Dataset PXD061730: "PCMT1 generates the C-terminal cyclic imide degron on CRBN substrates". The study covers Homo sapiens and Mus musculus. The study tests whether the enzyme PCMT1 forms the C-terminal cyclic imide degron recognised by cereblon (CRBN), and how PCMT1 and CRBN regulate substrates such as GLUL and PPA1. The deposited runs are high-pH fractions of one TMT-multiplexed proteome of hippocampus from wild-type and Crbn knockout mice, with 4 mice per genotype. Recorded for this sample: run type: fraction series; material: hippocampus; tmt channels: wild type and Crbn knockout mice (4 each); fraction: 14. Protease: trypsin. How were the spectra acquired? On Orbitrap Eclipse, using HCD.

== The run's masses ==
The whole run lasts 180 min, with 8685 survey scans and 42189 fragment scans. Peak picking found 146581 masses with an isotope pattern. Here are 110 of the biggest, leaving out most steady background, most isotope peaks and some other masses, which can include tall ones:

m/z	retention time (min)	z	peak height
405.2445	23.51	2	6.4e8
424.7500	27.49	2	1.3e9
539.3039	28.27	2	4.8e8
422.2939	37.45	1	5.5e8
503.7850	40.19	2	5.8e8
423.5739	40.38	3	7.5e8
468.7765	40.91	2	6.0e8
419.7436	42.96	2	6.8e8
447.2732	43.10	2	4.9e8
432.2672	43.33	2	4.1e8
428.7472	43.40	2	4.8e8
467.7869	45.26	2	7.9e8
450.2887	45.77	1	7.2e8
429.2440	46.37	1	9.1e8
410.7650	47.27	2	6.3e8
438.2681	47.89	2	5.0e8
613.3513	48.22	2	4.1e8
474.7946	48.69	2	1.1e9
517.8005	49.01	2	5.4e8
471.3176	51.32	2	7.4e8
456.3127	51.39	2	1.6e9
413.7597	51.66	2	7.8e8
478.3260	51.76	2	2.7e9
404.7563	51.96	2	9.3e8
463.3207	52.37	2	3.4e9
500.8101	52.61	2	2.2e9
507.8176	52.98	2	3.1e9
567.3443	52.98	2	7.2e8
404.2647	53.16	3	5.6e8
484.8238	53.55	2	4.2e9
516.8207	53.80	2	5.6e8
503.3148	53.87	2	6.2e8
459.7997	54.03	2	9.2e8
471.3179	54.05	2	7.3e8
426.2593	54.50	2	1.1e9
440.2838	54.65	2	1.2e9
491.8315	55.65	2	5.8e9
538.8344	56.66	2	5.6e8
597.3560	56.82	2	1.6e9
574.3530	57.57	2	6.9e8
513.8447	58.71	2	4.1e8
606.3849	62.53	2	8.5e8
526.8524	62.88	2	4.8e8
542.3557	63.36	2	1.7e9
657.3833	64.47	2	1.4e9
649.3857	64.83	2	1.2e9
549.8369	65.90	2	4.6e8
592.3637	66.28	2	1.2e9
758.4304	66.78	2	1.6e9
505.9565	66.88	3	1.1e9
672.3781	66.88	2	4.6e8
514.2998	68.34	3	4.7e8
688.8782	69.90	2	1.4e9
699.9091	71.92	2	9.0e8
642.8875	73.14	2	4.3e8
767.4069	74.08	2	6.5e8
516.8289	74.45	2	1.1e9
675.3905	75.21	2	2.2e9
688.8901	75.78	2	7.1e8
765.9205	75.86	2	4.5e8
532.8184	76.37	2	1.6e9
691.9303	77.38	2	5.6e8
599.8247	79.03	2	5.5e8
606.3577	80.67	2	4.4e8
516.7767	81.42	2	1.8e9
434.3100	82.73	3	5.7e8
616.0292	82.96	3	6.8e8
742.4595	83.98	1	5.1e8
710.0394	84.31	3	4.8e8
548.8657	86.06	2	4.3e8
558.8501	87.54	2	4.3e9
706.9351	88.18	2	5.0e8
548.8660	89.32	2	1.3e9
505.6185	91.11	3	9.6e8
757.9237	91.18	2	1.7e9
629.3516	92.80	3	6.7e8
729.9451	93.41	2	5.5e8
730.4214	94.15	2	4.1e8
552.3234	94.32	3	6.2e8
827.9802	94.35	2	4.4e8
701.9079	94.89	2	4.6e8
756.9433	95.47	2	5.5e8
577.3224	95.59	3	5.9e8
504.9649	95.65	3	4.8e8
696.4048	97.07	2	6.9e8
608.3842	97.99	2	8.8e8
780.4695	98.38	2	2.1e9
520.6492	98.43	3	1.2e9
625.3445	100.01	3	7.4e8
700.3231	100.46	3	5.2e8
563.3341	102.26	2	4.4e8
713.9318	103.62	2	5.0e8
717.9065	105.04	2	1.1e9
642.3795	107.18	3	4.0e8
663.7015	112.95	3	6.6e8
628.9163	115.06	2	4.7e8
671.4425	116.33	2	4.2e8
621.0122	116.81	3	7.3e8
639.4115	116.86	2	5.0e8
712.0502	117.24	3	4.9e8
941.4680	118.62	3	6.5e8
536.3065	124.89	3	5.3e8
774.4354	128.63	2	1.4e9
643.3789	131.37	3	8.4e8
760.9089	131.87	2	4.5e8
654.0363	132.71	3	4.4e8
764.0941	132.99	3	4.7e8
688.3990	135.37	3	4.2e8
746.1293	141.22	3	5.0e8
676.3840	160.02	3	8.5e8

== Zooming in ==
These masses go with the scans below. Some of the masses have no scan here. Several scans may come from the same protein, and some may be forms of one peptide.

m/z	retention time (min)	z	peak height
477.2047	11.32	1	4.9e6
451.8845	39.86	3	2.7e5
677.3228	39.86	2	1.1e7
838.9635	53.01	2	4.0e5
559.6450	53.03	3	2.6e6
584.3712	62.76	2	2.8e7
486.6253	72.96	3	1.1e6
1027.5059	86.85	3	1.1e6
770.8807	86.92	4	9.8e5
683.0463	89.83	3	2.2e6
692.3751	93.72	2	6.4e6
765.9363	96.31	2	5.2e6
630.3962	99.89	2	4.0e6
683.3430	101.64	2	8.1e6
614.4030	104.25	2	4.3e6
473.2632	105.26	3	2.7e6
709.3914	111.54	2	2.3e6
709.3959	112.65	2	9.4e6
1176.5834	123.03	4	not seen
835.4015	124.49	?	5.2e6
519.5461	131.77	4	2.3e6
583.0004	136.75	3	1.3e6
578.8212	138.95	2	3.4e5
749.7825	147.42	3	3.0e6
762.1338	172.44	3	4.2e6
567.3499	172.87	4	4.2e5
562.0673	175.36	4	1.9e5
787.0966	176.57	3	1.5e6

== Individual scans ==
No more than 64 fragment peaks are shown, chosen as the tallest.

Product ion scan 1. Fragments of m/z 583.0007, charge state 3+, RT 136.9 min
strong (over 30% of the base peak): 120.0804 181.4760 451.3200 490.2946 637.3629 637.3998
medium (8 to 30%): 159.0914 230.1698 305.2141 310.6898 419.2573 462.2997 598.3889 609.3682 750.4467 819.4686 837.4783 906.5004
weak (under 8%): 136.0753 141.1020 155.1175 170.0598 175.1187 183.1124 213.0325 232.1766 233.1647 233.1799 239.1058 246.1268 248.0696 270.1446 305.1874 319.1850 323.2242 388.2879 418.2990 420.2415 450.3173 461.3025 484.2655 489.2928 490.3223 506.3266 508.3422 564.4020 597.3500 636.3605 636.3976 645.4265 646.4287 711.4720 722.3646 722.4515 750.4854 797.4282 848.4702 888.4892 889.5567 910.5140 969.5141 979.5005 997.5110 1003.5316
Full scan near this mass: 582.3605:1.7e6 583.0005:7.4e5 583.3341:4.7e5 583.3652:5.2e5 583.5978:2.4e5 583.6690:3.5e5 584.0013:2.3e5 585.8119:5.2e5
Annotated peaks: 120.0804 imm. F | 159.0914 imm. W | 248.0696 int. SC(cam) | 305.2141 intact tag | 310.6898 y(2)-NH3^2 | 419.2573 b(1) | 451.3200 y(1) | 462.2997 a(2) | 490.2946 b(2) | 609.3682 a(3) | 637.3629 b(3) | 637.3998 y(2) | 722.4515 a(4) | 750.4467 b(4) | 750.4854 y(3) | 819.4686 b(5)-H2O | 837.4783 b(5) | 910.5140 y(4) | 969.5141 a(6) | 979.5005 b(6)-H2O | 997.5110 b(6)
Best match: (tmtpro)-NAFISC(cam)IWK(tmtpro), 0.99

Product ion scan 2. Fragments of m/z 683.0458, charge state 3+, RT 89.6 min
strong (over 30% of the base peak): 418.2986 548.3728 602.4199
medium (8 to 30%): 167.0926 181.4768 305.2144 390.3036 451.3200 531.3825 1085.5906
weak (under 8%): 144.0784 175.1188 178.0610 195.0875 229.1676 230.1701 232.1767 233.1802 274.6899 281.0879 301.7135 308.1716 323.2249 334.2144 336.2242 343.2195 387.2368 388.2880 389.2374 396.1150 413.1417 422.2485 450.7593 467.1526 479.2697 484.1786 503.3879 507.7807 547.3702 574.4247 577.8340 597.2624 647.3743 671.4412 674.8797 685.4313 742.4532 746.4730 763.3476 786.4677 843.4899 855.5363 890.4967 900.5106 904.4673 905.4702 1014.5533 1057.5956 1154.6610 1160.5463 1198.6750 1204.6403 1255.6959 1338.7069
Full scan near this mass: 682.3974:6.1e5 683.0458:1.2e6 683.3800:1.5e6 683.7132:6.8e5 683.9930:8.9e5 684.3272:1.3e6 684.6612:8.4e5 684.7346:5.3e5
Annotated peaks: no assignments
Best match: no reliable match

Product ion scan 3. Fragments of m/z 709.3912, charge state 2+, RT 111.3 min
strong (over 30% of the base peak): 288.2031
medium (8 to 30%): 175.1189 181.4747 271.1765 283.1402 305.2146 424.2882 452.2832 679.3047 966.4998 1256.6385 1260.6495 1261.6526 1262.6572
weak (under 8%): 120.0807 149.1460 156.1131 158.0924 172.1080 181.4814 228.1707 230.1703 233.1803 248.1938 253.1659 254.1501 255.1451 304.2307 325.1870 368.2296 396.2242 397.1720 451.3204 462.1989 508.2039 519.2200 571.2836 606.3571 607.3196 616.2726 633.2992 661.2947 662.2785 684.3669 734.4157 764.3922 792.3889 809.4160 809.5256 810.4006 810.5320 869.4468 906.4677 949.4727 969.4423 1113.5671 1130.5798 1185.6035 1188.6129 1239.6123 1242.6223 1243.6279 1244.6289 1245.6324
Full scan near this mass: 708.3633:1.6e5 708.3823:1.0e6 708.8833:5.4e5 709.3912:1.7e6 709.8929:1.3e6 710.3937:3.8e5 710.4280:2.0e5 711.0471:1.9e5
Annotated peaks: 158.0924 y(1)-NH3 | 175.1189 y(1) | 271.1765 y(2)-NH3 | 288.2031 y(2) | 305.2146 intact tag | 606.3571 b(3) | 684.3669 y(5) | 734.4157 b(4) | 869.4468 y(7) | 1113.5671 b(7)-NH3 | 1130.5798 b(7)
Best match: (tmtpro)-LMGQMHQLR, 0.95

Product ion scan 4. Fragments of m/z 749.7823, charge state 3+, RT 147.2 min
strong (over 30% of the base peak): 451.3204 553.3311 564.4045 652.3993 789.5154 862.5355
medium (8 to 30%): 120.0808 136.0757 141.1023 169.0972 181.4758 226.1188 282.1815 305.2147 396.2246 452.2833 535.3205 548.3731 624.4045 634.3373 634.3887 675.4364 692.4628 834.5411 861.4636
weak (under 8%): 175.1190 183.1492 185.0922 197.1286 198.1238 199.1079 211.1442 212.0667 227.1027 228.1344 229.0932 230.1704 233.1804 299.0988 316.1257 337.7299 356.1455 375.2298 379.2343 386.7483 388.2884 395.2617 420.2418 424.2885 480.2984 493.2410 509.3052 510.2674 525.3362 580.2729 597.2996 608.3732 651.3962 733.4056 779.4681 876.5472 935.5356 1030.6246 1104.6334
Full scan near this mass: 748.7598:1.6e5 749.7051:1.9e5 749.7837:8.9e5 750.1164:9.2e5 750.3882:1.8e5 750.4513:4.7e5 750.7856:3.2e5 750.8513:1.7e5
Annotated peaks: 120.0808 imm. F | 141.1023 int. PA-CO | 169.0972 int. PA | 183.1492 int. PI-CO | 185.0922 int. SP | 197.1286 int. VP | 198.1238 int. PQ-CO | 211.1442 int. PI | 226.1188 int. PQ | 228.1344 int. LN | 229.0932 int. NN | 282.1815 int. IPA | 305.2147 intact tag | 316.1257 int. NNS | 379.2343 int. PIPA | 386.7483 y(4)-NH3^2 | 395.2617 y(4)^2 | 396.2246 int. PALN | 424.2885 a(1) | 451.3204 y(1) | 452.2833 b(1) | 510.2674 int. PALNN | 525.3362 a(2) | 535.3205 b(2)-H2O | 553.3311 b(2) | 564.4045 y(2) | 597.2996 int. PALNNS | 624.4045 a(3) | 634.3887 b(3)-H2O | 652.3993 b(3) | 675.4364 y(3)-NH3 | 692.4628 y(3) | 789.5154 y(4) | 834.5411 a(5) | 862.5355 b(5) | 876.5472 y(5) | 1030.6246 b(7) | 1104.6334 y(7)
Best match: (tmtpro)-FTVPIPALNNSPQLK(tmtpro), 0.99

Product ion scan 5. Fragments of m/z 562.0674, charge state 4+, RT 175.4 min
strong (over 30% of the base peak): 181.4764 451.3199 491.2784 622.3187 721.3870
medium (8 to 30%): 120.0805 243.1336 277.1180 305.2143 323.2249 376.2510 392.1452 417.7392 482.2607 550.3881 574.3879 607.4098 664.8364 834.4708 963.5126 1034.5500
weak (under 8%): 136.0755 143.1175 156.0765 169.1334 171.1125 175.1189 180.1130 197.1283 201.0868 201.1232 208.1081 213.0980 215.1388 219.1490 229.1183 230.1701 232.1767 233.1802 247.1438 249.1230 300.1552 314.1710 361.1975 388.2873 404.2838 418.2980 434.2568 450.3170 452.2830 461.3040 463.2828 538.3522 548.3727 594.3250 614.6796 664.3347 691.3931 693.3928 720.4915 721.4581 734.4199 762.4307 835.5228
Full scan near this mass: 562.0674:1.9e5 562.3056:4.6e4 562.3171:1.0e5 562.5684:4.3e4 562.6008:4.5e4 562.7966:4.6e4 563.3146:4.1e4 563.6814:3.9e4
Annotated peaks: 120.0805 imm. F | 143.1175 int. AV-CO | 171.1125 int. AV | 201.0868 int. EA | 201.1232 int. DL-CO | 215.1388 int. IE-CO | 219.1490 int. VF-CO | 229.1183 int. DL | 243.1336 int. IE | 247.1438 int. VF | 249.1230 int. FE-CO | 277.1180 int. FE | 300.1552 int. EAV | 305.2143 intact tag | 314.1710 int. IEA | 376.2510 b(1) | 392.1452 int. FED | 451.3199 y(1) | 463.2828 a(2) | 491.2784 b(2) | 550.3881 y(2) | 594.3250 a(3) | 607.4098 y(3) | 622.3187 b(3) | 693.3928 a(4) | 720.4915 y(4) | 721.3870 b(4) | 762.4307 y(11)^2 | 834.4708 b(5) | 835.5228 y(5) | 963.5126 b(6) | 1034.5500 b(7)
Best match: (tmtpro)-ADMVIEAVFEDLGVK(tmtpro) with an M+1 precursor, 0.99

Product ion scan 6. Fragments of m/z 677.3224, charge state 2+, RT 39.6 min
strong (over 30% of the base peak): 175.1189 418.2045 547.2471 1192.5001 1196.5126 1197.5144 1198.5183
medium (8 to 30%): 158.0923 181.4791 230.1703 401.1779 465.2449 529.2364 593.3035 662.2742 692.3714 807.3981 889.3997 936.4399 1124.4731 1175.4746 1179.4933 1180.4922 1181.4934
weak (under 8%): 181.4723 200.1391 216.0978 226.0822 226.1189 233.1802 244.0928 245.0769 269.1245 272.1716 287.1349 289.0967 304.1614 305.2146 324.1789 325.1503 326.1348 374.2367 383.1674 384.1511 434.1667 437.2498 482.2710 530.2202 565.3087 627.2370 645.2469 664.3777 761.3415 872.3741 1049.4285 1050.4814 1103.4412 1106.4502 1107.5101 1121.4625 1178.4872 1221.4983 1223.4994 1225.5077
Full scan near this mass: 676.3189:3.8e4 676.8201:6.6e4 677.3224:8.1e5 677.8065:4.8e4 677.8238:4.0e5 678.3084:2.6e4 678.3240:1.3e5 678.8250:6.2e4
Annotated peaks: 158.0923 y(1)-NH3 | 175.1189 y(1) | 216.0978 int. EN-CO | 226.0822 int. EN-H2O | 244.0928 int. EN | 245.0769 int. DE | 287.1349 y(2)-NH3 | 304.1614 y(2) | 305.2146 intact tag | 401.1779 y(3)-NH3 | 418.2045 y(3) | 437.2498 a(1) | 465.2449 b(1) | 529.2364 y(4)-H2O | 530.2202 y(4)-NH3 | 547.2471 y(4) | 565.3087 a(2) | 593.3035 b(2) | 645.2469 y(5)-NH3 | 662.2742 y(5) | 664.3777 a(3) | 692.3714 b(3) | 761.3415 y(6) | 807.3981 b(4) | 872.3741 y(7)-NH3 | 889.3997 y(7) | 936.4399 b(5) | 1050.4814 b(6)
Best match: (tmtpro)-C(cam)QVDENER, 0.99

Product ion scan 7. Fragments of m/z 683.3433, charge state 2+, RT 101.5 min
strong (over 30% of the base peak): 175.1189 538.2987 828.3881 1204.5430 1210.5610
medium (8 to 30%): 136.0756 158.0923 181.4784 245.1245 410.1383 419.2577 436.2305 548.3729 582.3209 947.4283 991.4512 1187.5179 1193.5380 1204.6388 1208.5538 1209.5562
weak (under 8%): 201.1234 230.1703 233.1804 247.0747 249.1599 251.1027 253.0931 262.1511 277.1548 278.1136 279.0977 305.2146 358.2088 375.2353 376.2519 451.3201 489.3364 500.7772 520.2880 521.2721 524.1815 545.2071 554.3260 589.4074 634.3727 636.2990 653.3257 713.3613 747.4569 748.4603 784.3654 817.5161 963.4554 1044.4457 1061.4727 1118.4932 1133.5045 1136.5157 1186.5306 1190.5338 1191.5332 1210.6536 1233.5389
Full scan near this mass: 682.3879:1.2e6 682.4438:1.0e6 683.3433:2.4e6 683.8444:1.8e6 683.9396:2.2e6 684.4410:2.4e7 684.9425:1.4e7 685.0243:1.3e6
Annotated peaks: 136.0756 imm. Y | 158.0923 y(1)-NH3 | 175.1189 y(1) | 201.1234 int. LS | 245.1245 y(2)-NH3 | 247.0747 int. MD | 249.1599 int. YL-CO | 251.1027 int. DY-CO | 262.1511 y(2) | 277.1548 int. YL | 279.0977 int. DY | 305.2146 intact tag | 358.2088 y(3)-NH3 | 375.2353 y(3) | 410.1383 int. YMD | 419.2577 b(1) | 520.2880 y(4)-H2O | 521.2721 y(4)-NH3 | 538.2987 y(4) | 554.3260 a(2) | 582.3209 b(2) | 636.2990 y(5)-NH3 | 653.3257 y(5) | 713.3613 b(3) | 784.3654 y(6) | 828.3881 b(4) | 947.4283 y(7) | 963.4554 a(5) | 991.4512 b(5)
Best match: (tmtpro)-NYMDYLSR, 0.99

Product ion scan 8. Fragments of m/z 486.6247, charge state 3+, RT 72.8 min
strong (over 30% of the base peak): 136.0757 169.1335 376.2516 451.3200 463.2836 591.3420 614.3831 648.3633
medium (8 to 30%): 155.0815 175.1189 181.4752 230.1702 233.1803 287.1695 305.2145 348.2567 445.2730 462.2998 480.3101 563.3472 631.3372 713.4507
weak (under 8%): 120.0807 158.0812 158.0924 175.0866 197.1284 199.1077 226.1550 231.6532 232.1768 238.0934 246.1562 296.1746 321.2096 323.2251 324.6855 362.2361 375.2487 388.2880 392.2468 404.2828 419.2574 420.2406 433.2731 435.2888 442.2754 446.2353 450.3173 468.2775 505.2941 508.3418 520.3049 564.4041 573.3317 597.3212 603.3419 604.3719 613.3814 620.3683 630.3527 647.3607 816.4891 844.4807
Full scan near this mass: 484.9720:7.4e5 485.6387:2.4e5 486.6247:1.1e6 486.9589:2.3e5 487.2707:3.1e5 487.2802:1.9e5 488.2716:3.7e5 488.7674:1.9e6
Annotated peaks: 136.0757 imm. Y | 155.0815 int. GP | 169.1335 int. PV-CO | 197.1284 int. PV | 305.2145 intact tag | 348.2567 a(1) | 376.2516 b(1) | 435.2888 a(2) | 445.2730 b(2)-H2O | 451.3200 y(1) | 463.2836 b(2) | 563.3472 a(3) | 573.3317 b(3)-H2O | 591.3420 b(3) | 614.3831 y(2) | 620.3683 a(4) | 630.3527 b(4)-H2O | 631.3372 b(4)-NH3 | 648.3633 b(4) | 713.4507 y(3) | 816.4891 a(6) | 844.4807 b(6)
Best match: (tmtpro)-ASQGPVYK(tmtpro), 0.99

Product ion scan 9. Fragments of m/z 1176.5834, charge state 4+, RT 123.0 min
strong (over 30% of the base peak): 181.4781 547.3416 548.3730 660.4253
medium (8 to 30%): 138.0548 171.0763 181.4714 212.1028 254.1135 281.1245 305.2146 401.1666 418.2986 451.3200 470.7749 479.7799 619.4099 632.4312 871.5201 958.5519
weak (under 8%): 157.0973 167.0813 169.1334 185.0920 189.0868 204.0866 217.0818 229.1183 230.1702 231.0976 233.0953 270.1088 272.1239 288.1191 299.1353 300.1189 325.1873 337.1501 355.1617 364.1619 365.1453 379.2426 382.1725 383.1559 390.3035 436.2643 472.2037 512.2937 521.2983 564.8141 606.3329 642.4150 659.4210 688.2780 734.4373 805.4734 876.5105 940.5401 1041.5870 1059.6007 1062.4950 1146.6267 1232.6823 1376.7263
Annotated peaks: 157.0973 int. PS-CO | 167.0813 int. PS-H2O | 171.0763 int. ST-H2O | 185.0920 int. PS | 189.0868 int. ST | 212.1028 int. PN | 217.0818 int. SE | 229.1183 int. EV | 231.0976 int. TE | 233.0953 int. MT | 254.1135 int. PSS-H2O | 270.1088 int. SEA-H2O | 272.1239 int. PSS | 281.1245 int. PNS-H2O | 288.1191 int. SEA | 299.1353 int. PNS | 305.2146 intact tag | 325.1873 int. LPN | 355.1617 int. ADAP | 390.3035 a(1) | 401.1666 int. PSSE | 418.2986 b(1) | 451.3200 y(1) | 472.2037 int. PSSEA | 547.3416 b(2) | 548.3730 y(2) | 619.4099 y(3) | 632.4312 a(3) | 642.4150 b(3)-H2O | 660.4253 b(3) | 734.4373 y(4) | 805.4734 y(5) | 871.5201 b(5) | 876.5105 y(6) | 940.5401 b(6)-H2O | 958.5519 b(6) | 1041.5870 b(7)-H2O | 1059.6007 b(7) | 1146.6267 b(8) | 1232.6823 y(9) | 1376.7263 b(10)
Best match: (tmtpro)-IELPNSTSTEVEMTPSSEASEPVQN(deam)GNLSHNIEAADAPK(tmtpro), 0.70 or (tmtpro)-IELPNSTSTEVEMTPSSEASEPVQNGN(deam)LSHNIEAADAPK(tmtpro), 0.15

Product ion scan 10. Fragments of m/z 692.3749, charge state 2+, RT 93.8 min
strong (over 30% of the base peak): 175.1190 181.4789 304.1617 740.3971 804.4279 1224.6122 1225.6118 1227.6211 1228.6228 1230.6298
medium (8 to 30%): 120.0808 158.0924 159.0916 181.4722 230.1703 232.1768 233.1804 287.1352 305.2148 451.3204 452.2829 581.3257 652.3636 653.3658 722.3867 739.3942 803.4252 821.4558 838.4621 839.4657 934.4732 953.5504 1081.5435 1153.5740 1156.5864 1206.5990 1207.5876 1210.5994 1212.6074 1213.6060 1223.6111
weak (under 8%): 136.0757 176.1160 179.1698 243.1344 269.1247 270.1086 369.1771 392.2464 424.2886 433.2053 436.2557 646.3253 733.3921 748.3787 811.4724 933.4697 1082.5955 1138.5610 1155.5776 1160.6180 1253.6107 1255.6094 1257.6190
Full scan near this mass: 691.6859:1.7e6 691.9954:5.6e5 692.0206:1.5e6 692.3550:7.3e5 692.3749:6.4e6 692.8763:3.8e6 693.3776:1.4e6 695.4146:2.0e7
Annotated peaks: 120.0808 imm. F | 158.0924 y(1)-NH3 | 175.1190 y(1) | 287.1352 y(2)-NH3 | 304.1617 y(2) | 305.2148 intact tag | 424.2886 a(1) | 433.2053 y(3) | 452.2829 b(1) | 581.3257 b(2) | 652.3636 b(3) | 739.3942 b(4) | 803.4252 y(7) | 838.4621 b(5)
Best match: (tmtpro)-FEASVIEER, 0.99

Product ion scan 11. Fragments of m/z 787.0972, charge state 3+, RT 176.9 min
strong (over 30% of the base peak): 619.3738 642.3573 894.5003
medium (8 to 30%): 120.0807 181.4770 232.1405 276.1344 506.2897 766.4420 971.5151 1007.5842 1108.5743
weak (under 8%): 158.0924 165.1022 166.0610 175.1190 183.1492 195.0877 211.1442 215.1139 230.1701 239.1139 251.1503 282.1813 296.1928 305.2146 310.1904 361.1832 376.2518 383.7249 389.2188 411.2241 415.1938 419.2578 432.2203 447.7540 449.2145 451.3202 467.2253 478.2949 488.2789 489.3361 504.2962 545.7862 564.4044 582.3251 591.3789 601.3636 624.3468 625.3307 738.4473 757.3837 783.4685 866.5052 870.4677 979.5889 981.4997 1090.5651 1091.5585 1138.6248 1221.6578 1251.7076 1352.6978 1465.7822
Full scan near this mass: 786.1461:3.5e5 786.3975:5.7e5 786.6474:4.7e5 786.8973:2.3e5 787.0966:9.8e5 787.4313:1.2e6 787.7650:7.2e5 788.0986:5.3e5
Annotated peaks: 120.0807 imm. F | 158.0924 y(1)-NH3 | 175.1190 y(1) | 183.1492 int. PL-CO | 211.1442 int. PL | 215.1139 y(2)-NH3 | 232.1405 y(2) | 239.1139 int. HT | 251.1503 int. IH | 276.1344 int. FQ | 282.1813 int. PLA | 305.2146 intact tag | 361.1832 y(3) | 389.2188 int. IFQ | 411.2241 int. PLAE | 415.1938 y(4)-NH3 | 419.2578 b(1) | 432.2203 y(4) | 467.2253 int. HTLD | 478.2949 a(2) | 488.2789 b(2)-H2O | 506.2897 b(2) | 545.7862 y(10)-H2O^2 | 591.3789 a(3) | 601.3636 b(3)-H2O | 619.3738 b(3) | 624.3468 y(6)-H2O | 625.3307 y(6)-NH3 | 642.3573 y(6) | 738.4473 a(4) | 757.3837 y(7) | 766.4420 b(4) | 866.5052 a(5) | 870.4677 y(8) | 894.5003 b(5) | 971.5151 y(9) | 979.5889 a(6) | 1007.5842 b(6) | 1090.5651 y(10)-H2O | 1108.5743 y(10) | 1138.6248 b(7) | 1221.6578 y(11) | 1251.7076 b(8) | 1352.6978 y(12) | 1465.7822 y(13)
Best match: (tmtpro)-NSIFQLMIHTLDPLAEGR, 0.99

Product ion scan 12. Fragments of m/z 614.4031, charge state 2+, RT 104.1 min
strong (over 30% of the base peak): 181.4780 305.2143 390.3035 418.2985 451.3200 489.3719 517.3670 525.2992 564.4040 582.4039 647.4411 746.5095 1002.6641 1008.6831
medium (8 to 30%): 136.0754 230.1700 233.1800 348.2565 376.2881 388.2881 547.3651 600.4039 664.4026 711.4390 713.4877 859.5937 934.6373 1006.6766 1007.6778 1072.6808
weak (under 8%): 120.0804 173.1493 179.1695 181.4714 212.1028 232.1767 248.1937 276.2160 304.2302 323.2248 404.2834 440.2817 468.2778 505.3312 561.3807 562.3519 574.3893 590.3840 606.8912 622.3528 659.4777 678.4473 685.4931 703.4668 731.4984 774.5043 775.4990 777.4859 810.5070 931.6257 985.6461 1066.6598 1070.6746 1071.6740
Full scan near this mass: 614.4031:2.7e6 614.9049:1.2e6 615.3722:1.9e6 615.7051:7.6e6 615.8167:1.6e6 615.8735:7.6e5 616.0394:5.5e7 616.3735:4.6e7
Annotated peaks: no assignments
Best match: not identified

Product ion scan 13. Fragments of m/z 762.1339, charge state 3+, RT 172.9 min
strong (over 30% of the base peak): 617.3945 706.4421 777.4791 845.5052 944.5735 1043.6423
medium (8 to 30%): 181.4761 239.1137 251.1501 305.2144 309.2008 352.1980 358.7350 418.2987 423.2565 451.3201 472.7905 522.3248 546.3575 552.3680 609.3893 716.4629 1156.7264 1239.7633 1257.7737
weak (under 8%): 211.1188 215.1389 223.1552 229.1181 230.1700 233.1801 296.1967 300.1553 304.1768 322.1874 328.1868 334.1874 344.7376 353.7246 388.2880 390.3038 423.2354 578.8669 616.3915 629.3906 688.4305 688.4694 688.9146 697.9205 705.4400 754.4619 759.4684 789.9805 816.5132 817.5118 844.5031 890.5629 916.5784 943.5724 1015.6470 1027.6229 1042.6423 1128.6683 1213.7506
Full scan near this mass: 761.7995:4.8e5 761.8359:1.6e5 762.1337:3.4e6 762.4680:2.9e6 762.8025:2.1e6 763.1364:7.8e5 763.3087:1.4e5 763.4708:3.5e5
Annotated peaks: 211.1188 int. TH-CO | 215.1389 int. IT | 223.1552 int. HL-CO | 229.1181 int. VE | 239.1137 int. TH | 251.1501 int. HL | 296.1967 y(3)-H2O^2 | 300.1553 int. AVE | 305.2144 intact tag | 322.1874 int. HLA | 328.1868 int. VEV | 334.1874 int. ITH-H2O | 352.1980 int. ITH | 353.7246 y(4)^2 | 390.3038 a(1) | 418.2987 b(1) | 423.2354 int. THLA | 451.3201 y(1) | 546.3575 b(2) | 552.3680 y(2) | 609.3893 y(3) | 617.3945 b(3) | 688.4305 y(4)-H2O | 688.4694 a(4) | 688.9146 b(10)-H2O^2 | 697.9205 b(10)^2 | 706.4421 y(4) | 716.4629 b(4) | 754.4619 b(11)^2 | 759.4684 y(5)-H2O | 777.4791 y(5) | 789.9805 b(12)^2 | 817.5118 a(5) | 845.5052 b(5) | 890.5629 y(6) | 916.5784 a(6) | 944.5735 b(6) | 1015.6470 a(7) | 1027.6229 y(7) | 1043.6423 b(7) | 1128.6683 y(8) | 1156.7264 b(8) | 1239.7633 b(9)-H2O | 1257.7737 b(9)
Best match: (tmtpro)-LQAVEVVITHLAPGTK(tmtpro), 0.99

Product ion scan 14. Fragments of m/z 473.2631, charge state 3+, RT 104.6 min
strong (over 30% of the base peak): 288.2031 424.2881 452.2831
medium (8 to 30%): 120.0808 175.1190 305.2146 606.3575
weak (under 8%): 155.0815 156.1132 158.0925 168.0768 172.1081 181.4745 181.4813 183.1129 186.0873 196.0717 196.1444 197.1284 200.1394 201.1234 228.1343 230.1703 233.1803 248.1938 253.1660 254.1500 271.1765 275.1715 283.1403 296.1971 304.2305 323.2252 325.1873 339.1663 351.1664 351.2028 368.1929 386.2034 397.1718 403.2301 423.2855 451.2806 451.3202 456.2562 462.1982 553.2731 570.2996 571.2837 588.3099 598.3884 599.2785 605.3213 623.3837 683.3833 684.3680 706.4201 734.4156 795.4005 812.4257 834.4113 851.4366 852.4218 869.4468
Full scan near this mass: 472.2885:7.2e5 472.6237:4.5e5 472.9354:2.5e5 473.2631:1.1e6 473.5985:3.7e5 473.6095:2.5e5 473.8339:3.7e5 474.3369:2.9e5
Same neutral mass as scan 3, in a different charge state, but 7 min earlier. Recurring here: scan 3's b(3), b(4), y(1), y(2), y(5) and y(7).
Annotated peaks: 158.0925 y(1)-NH3 | 175.1190 y(1) | 271.1765 y(2)-NH3 | 288.2031 y(2) | 305.2146 intact tag | 606.3575 b(3) | 684.3680 y(5) | 706.4201 a(4) | 734.4156 b(4) | 795.4005 y(6)-NH3 | 812.4257 y(6) | 852.4218 y(7)-NH3 | 869.4468 y(7)
Best match: (tmtpro)-LMGQMHQLR, 0.95

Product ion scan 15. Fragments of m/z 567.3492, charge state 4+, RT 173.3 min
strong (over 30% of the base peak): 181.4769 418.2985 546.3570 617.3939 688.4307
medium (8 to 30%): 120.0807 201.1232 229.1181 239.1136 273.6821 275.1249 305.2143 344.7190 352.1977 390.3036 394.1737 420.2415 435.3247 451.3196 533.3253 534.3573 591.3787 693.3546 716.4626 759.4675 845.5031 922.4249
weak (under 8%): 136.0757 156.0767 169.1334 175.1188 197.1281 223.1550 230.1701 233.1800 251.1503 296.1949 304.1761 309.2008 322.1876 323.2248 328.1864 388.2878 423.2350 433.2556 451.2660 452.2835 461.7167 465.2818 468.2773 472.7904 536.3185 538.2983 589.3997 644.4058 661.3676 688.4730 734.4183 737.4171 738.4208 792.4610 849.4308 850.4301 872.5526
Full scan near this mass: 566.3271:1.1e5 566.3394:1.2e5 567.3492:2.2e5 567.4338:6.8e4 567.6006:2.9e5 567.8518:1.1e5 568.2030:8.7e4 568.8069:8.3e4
Against scan 13, this peptide measures about 18.01 Da lighter. Recurring here: that scan's b(1), b(2), b(3), b(4), b(5) and y(1). Moved by the same mass, divided by the ion's charge: that scan's y(2) to 534.3573, y(3) to 591.3787, y(4) to 688.4307, y(4)^2 to 344.7190, y(5) to 759.4675.
Annotated peaks: 201.1232 int. VE-CO | 223.1550 int. HL-CO | 229.1181 int. VE | 239.1136 int. TH | 251.1503 int. HL | 296.1949 y(3)^2 | 305.2143 intact tag | 322.1876 int. HLA | 328.1864 int. VEV | 344.7190 y(4)^2 | 352.1977 int. ITH | 390.3036 a(1) | 418.2985 b(1) | 423.2350 int. THLA | 451.2660 int. VITH | 451.3196 y(1) | 465.2818 int. ITHL | 534.3573 y(2) | 546.3570 b(2) | 589.3997 a(3) | 591.3787 y(3) | 617.3939 b(3) | 688.4307 y(4) | 716.4626 b(4) | 759.4675 y(5) | 845.5031 b(5) | 872.5526 y(6)
Best match: (tmtpro)-LQAVEVVITHLAPGT(-h2o)K(tmtpro), 0.90

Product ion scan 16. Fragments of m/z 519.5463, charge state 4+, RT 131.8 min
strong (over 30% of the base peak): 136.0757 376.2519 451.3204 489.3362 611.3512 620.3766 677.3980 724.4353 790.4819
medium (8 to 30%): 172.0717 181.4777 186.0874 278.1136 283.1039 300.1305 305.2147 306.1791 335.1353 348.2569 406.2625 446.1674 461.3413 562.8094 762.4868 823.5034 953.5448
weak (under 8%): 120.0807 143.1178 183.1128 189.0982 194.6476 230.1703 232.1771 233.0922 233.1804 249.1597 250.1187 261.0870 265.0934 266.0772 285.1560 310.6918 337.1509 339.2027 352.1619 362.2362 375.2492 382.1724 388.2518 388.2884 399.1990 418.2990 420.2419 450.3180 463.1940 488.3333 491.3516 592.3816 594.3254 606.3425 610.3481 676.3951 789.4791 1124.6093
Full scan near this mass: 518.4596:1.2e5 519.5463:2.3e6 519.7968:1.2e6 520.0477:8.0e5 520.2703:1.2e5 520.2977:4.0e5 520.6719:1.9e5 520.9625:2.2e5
Annotated peaks: 136.0757 imm. Y | 172.0717 int. NG | 186.0874 int. GQ | 250.1187 int. YN-CO | 278.1136 int. YN | 285.1560 int. GQV | 300.1305 int. NGQ | 305.2147 intact tag | 306.1791 y(2)^2 | 335.1353 int. YNG | 348.2569 a(1) | 376.2519 b(1) | 399.1990 int. NGQV | 451.3204 y(1) | 461.3413 a(2) | 463.1940 int. YNGQ | 489.3362 b(2) | 592.3816 a(3) | 594.3254 y(2)-NH3 | 611.3512 y(2) | 620.3766 b(3) | 677.3980 b(4) | 724.4353 y(3) | 762.4868 a(5) | 790.4819 b(5) | 823.5034 y(4) | 953.5448 b(6) | 1124.6093 b(8)
Best match: (tmtpro)-ALMGLYNGQVLC(cam)K(tmtpro), 0.99

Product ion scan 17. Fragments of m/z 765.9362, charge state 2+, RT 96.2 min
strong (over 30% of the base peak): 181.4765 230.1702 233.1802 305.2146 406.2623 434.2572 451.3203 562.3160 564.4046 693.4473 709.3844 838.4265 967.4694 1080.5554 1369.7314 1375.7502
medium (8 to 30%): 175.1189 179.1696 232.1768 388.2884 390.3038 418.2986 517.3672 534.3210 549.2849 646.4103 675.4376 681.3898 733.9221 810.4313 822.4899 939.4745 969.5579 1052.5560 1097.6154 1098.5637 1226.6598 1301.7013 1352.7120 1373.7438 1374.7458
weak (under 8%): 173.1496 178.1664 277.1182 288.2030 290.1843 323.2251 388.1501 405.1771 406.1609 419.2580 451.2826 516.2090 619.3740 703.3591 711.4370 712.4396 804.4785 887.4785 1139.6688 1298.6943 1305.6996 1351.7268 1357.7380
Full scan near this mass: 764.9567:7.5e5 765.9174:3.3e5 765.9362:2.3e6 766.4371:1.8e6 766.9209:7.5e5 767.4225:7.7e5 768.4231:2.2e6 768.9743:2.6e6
Annotated peaks: 277.1182 int. FE | 305.2146 intact tag | 388.1501 int. FEE-H2O | 405.1771 int. QFE | 406.1609 int. FEE | 406.2623 a(1) | 434.2572 b(1) | 451.3203 y(1) | 534.3210 a(2) | 562.3160 b(2) | 564.4046 y(2) | 675.4376 y(3)-H2O | 681.3898 a(3) | 693.4473 y(3) | 709.3844 b(3) | 804.4785 y(4)-H2O | 810.4313 a(4) | 822.4899 y(4) | 838.4265 b(4) | 939.4745 a(5) | 967.4694 b(5) | 969.5579 y(5) | 1052.5560 a(6) | 1080.5554 b(6) | 1097.6154 y(6)
Best match: (tmtpro)-EQFEELK(tmtpro), 0.50 or (tmtpro)-EQFEEIK(tmtpro), 0.50
The sequence fits with Ile and with Leu.

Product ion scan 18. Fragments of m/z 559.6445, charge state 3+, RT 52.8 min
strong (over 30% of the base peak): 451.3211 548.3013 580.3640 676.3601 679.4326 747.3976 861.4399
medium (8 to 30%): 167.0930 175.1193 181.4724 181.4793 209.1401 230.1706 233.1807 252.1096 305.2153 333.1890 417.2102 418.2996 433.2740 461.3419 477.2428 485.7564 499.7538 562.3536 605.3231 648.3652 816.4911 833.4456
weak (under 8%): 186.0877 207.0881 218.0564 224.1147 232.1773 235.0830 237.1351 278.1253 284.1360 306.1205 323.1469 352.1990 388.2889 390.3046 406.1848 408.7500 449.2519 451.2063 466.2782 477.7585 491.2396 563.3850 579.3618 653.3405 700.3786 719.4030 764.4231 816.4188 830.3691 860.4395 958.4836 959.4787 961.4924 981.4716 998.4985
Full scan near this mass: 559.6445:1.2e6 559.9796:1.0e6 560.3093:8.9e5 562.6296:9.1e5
Annotated peaks: 186.0877 int. AN | 209.1401 int. HV-CO | 224.1147 int. NH-CO | 237.1351 int. HV | 252.1096 int. NH | 305.2153 intact tag | 323.1469 int. ANH | 408.7500 y(4)^2 | 433.2740 b(1) | 451.3211 y(1) | 491.2396 b(7)-NH3^2 | 499.7538 b(7)^2 | 548.3013 b(2) | 562.3536 y(2)-H2O | 580.3640 y(2) | 605.3231 b(3) | 648.3652 a(4) | 676.3601 b(4) | 679.4326 y(3) | 719.4030 a(5) | 747.3976 b(5) | 816.4911 y(4) | 833.4456 a(6) | 861.4399 b(6) | 981.4716 b(7)-NH3 | 998.4985 b(7)
Best match: (tmtpro)-QN(deam)GAANHVEK(tmtpro), 0.99

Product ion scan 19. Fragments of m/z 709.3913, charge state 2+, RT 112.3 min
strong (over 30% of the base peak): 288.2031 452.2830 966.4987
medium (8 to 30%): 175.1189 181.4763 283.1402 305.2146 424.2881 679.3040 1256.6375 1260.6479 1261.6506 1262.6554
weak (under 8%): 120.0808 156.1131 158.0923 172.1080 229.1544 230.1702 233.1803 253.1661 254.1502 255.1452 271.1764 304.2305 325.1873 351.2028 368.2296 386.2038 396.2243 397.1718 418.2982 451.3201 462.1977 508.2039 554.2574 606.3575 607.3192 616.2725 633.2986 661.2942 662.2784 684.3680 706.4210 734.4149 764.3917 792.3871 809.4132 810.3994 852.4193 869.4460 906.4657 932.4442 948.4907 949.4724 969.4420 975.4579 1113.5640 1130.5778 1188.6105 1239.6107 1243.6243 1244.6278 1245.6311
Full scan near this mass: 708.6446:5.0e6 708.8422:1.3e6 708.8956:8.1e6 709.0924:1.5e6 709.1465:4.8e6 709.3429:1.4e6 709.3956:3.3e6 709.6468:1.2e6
The same precursor as scan 3. Recurring here: that scan's b(3), b(4), b(7), y(1), y(2), y(5) and y(7).
Annotated peaks: 158.0923 y(1)-NH3 | 175.1189 y(1) | 271.1764 y(2)-NH3 | 288.2031 y(2) | 305.2146 intact tag | 418.2982 b(1) | 606.3575 b(3) | 684.3680 y(5) | 706.4210 a(4) | 734.4149 b(4) | 852.4193 y(7)-NH3 | 869.4460 y(7) | 1113.5640 b(7)-NH3 | 1130.5778 b(7)
Best match: (tmtpro)-LMGQMHQLR, 0.99

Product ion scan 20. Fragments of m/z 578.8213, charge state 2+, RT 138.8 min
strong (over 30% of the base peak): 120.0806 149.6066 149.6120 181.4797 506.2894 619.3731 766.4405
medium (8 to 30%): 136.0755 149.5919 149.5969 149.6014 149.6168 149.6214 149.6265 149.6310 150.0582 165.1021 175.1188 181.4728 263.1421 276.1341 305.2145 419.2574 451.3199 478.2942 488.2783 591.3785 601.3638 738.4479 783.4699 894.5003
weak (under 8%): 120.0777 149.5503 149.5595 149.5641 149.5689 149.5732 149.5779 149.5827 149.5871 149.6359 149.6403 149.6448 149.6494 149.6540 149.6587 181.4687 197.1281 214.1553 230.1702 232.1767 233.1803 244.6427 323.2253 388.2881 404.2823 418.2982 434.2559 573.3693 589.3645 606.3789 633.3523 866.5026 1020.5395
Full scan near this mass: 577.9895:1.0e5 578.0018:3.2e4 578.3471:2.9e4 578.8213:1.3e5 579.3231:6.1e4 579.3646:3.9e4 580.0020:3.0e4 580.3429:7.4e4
Against scan 11, the neutral mass is about 1202.64 Da lighter. The peaks in common include scan 11's b(1), b(2), b(3), b(4) and b(5). Shifted by that mass: scan 11's y(12) to 150.0582 (y(1) here), y(13) to 263.1421 (y(2) here).
Annotated peaks: 120.0806 imm. F | 150.0582 y(1) | 263.1421 y(2) | 276.1341 int. FQ | 305.2145 intact tag | 419.2574 b(1) | 478.2942 a(2) | 488.2783 b(2)-H2O | 506.2894 b(2) | 591.3785 a(3) | 601.3638 b(3)-H2O | 619.3731 b(3) | 738.4479 a(4) | 766.4405 b(4) | 866.5026 a(5) | 894.5003 b(5)
Best match: (tmtpro)-NSIFQLM, 0.98

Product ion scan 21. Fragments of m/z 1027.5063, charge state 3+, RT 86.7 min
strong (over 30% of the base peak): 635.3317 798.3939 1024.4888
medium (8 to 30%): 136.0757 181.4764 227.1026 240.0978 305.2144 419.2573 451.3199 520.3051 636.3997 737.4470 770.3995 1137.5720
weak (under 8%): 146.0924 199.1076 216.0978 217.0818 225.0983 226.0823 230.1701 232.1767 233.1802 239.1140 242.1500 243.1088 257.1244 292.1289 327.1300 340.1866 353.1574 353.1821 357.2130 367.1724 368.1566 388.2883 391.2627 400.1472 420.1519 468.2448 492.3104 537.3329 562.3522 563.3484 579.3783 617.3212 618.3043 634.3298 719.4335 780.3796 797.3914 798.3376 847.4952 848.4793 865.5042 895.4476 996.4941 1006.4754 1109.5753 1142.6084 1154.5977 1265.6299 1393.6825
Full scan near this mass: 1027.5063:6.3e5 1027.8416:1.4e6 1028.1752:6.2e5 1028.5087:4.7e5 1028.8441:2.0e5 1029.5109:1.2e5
Annotated peaks: 136.0757 imm. Y | 199.1076 int. PE-CO | 216.0978 int. NT | 217.0818 int. TD | 227.1026 int. PE | 242.1500 int. LQ | 243.1088 int. QN | 257.1244 int. QQ | 292.1289 int. YQ | 305.2144 intact tag | 340.1866 int. PEL | 391.2627 a(1) | 419.2573 b(1) | 451.3199 y(1) | 468.2448 int. PELQ | 492.3104 a(2) | 520.3051 b(2) | 562.3522 y(2)-NH3 | 579.3783 y(2) | 617.3212 b(3)-H2O | 618.3043 b(3)-NH3 | 635.3317 b(3) | 636.3997 y(3) | 719.4335 y(4)-H2O | 737.4470 y(4) | 770.3995 a(4) | 780.3796 y(11)^2 | 798.3939 b(4) | 847.4952 y(5)-H2O | 848.4793 y(5)-NH3 | 865.5042 y(5) | 895.4476 b(5) | 996.4941 a(6) | 1006.4754 b(6)-H2O | 1024.4888 b(6) | 1109.5753 a(7) | 1137.5720 b(7) | 1142.6084 y(7) | 1265.6299 b(8) | 1393.6825 b(9)
Best match: (tmtpro)-NTDYPELQQQNTDSNYQTGQK(tmtpro), 0.99

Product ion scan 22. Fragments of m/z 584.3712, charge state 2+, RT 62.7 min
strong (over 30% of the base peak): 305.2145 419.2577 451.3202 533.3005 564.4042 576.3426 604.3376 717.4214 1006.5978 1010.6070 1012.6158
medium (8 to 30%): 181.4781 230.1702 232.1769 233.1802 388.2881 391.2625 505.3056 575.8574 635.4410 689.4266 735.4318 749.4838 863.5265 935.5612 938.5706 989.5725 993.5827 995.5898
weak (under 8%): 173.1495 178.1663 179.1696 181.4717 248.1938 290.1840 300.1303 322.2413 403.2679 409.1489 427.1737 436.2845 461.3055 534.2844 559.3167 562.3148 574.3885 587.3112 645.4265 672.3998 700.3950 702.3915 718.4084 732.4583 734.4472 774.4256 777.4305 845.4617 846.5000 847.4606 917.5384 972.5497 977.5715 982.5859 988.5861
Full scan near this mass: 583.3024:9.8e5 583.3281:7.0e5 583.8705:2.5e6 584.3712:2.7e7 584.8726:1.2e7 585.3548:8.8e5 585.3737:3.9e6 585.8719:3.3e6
Annotated peaks: 305.2145 intact tag | 391.2625 a(2) | 419.2577 b(2) | 451.3202 y(1) | 505.3056 a(4) | 533.3005 b(4) | 564.4042 y(2) | 575.8574 parent-NH3^2 | 576.3426 a(5) | 604.3376 b(5) | 635.4410 y(3) | 689.4266 a(6) | 717.4214 b(6) | 732.4583 y(5)-NH3 | 749.4838 y(5)
Best match: (tmtpro)-GGGGALK(tmtpro), 0.85

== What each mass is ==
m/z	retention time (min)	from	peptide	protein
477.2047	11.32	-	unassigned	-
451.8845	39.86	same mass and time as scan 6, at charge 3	(tmtpro)-C(cam)QVDENER	Slc24a2
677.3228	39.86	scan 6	(tmtpro)-C(cam)QVDENER	Slc24a2
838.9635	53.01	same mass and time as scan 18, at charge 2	(tmtpro)-QN(deam)GAANHVEK(tmtpro)	Slc24a2
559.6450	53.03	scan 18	(tmtpro)-QN(deam)GAANHVEK(tmtpro)	Slc24a2
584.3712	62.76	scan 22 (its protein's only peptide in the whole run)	(tmtpro)-GGGGALK(tmtpro)	MAP3K1 (or a close relative) (rests on one peptide)
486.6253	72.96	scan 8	(tmtpro)-ASQGPVYK(tmtpro)	Carhsp1
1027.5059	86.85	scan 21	(tmtpro)-NTDYPELQQQNTDSNYQTGQK(tmtpro)	Golga5
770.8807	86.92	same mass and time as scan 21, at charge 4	(tmtpro)-NTDYPELQQQNTDSNYQTGQK(tmtpro)	Golga5
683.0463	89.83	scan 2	unassigned	-
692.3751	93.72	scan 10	(tmtpro)-FEASVIEER	Snx15
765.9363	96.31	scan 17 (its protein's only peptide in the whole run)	(tmtpro)-EQFEELK(tmtpro) (I or L uncertain)	Rbsn (or a close relative) (rests on one peptide)
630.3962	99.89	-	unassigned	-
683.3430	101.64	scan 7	(tmtpro)-NYMDYLSR	Exoc1
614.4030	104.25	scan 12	unassigned	-
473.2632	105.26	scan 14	(tmtpro)-LMGQMHQLR	Golga5
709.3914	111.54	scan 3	(tmtpro)-LMGQMHQLR	Golga5
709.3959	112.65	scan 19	(tmtpro)-LMGQMHQLR	Golga5
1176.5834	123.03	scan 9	(tmtpro)-IELPNSTSTEVEMTPSSEASEPVQN(deam)GNLSHNIEAADAPK(tmtpro) (uncertain)	Slc24a2
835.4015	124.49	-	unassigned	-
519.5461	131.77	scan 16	(tmtpro)-ALMGLYNGQVLC(cam)K(tmtpro)	Hadha
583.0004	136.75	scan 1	(tmtpro)-NAFISC(cam)IWK(tmtpro)	Exoc1
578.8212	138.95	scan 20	(tmtpro)-NSIFQLM	Slc24a2
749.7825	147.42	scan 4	(tmtpro)-FTVPIPALNNSPQLK(tmtpro)	Snx15
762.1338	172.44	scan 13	(tmtpro)-LQAVEVVITHLAPGTK(tmtpro)	Carhsp1
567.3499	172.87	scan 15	(tmtpro)-LQAVEVVITHLAPGT(-h2o)K(tmtpro)	Carhsp1
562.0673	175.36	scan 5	(tmtpro)-ADMVIEAVFEDLGVK(tmtpro) with an M+1 precursor	Hadha
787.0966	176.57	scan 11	(tmtpro)-NSIFQLMIHTLDPLAEGR	a variant or close relative of Slc24a2

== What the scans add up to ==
- Scans 1 and 7: 2 peptides of Exocyst complex component 1 (Exoc1, Q8R3S6). These scans cover residues 109-117 and 409-416 of its 894 residues.
- Scans 3, 14, 19 and 21: 2 peptides of Golgin subfamily A member 5 (Golga5, Q9QYE6). These scans cover residues 39-59 and 483-491 of its 729 residues.
- Scans 4 and 10: 2 peptides of Sorting nexin-15 (Snx15, Q91WE1). These scans cover residues 88-96 and 106-120 of its 337 residues.
- Scans 5 and 16: 2 peptides of Trifunctional enzyme subunit alpha, mitochondrial (Hadha, Q8BMS1). These scans cover residues 338-350 and 441-455 of its 763 residues.
- Scans 6, 9, 11, 18 and 20: 5 peptides of Sodium/potassium/calcium exchanger 2 (Slc24a2, Q8BUN9) or of its close relatives.
- Scans 8, 13 and 15: 2 peptides of Calcium-regulated heat stable protein 1 (Carhsp1, Q9CR86). These scans cover residues 58-65 and 122-137 of its 148 residues.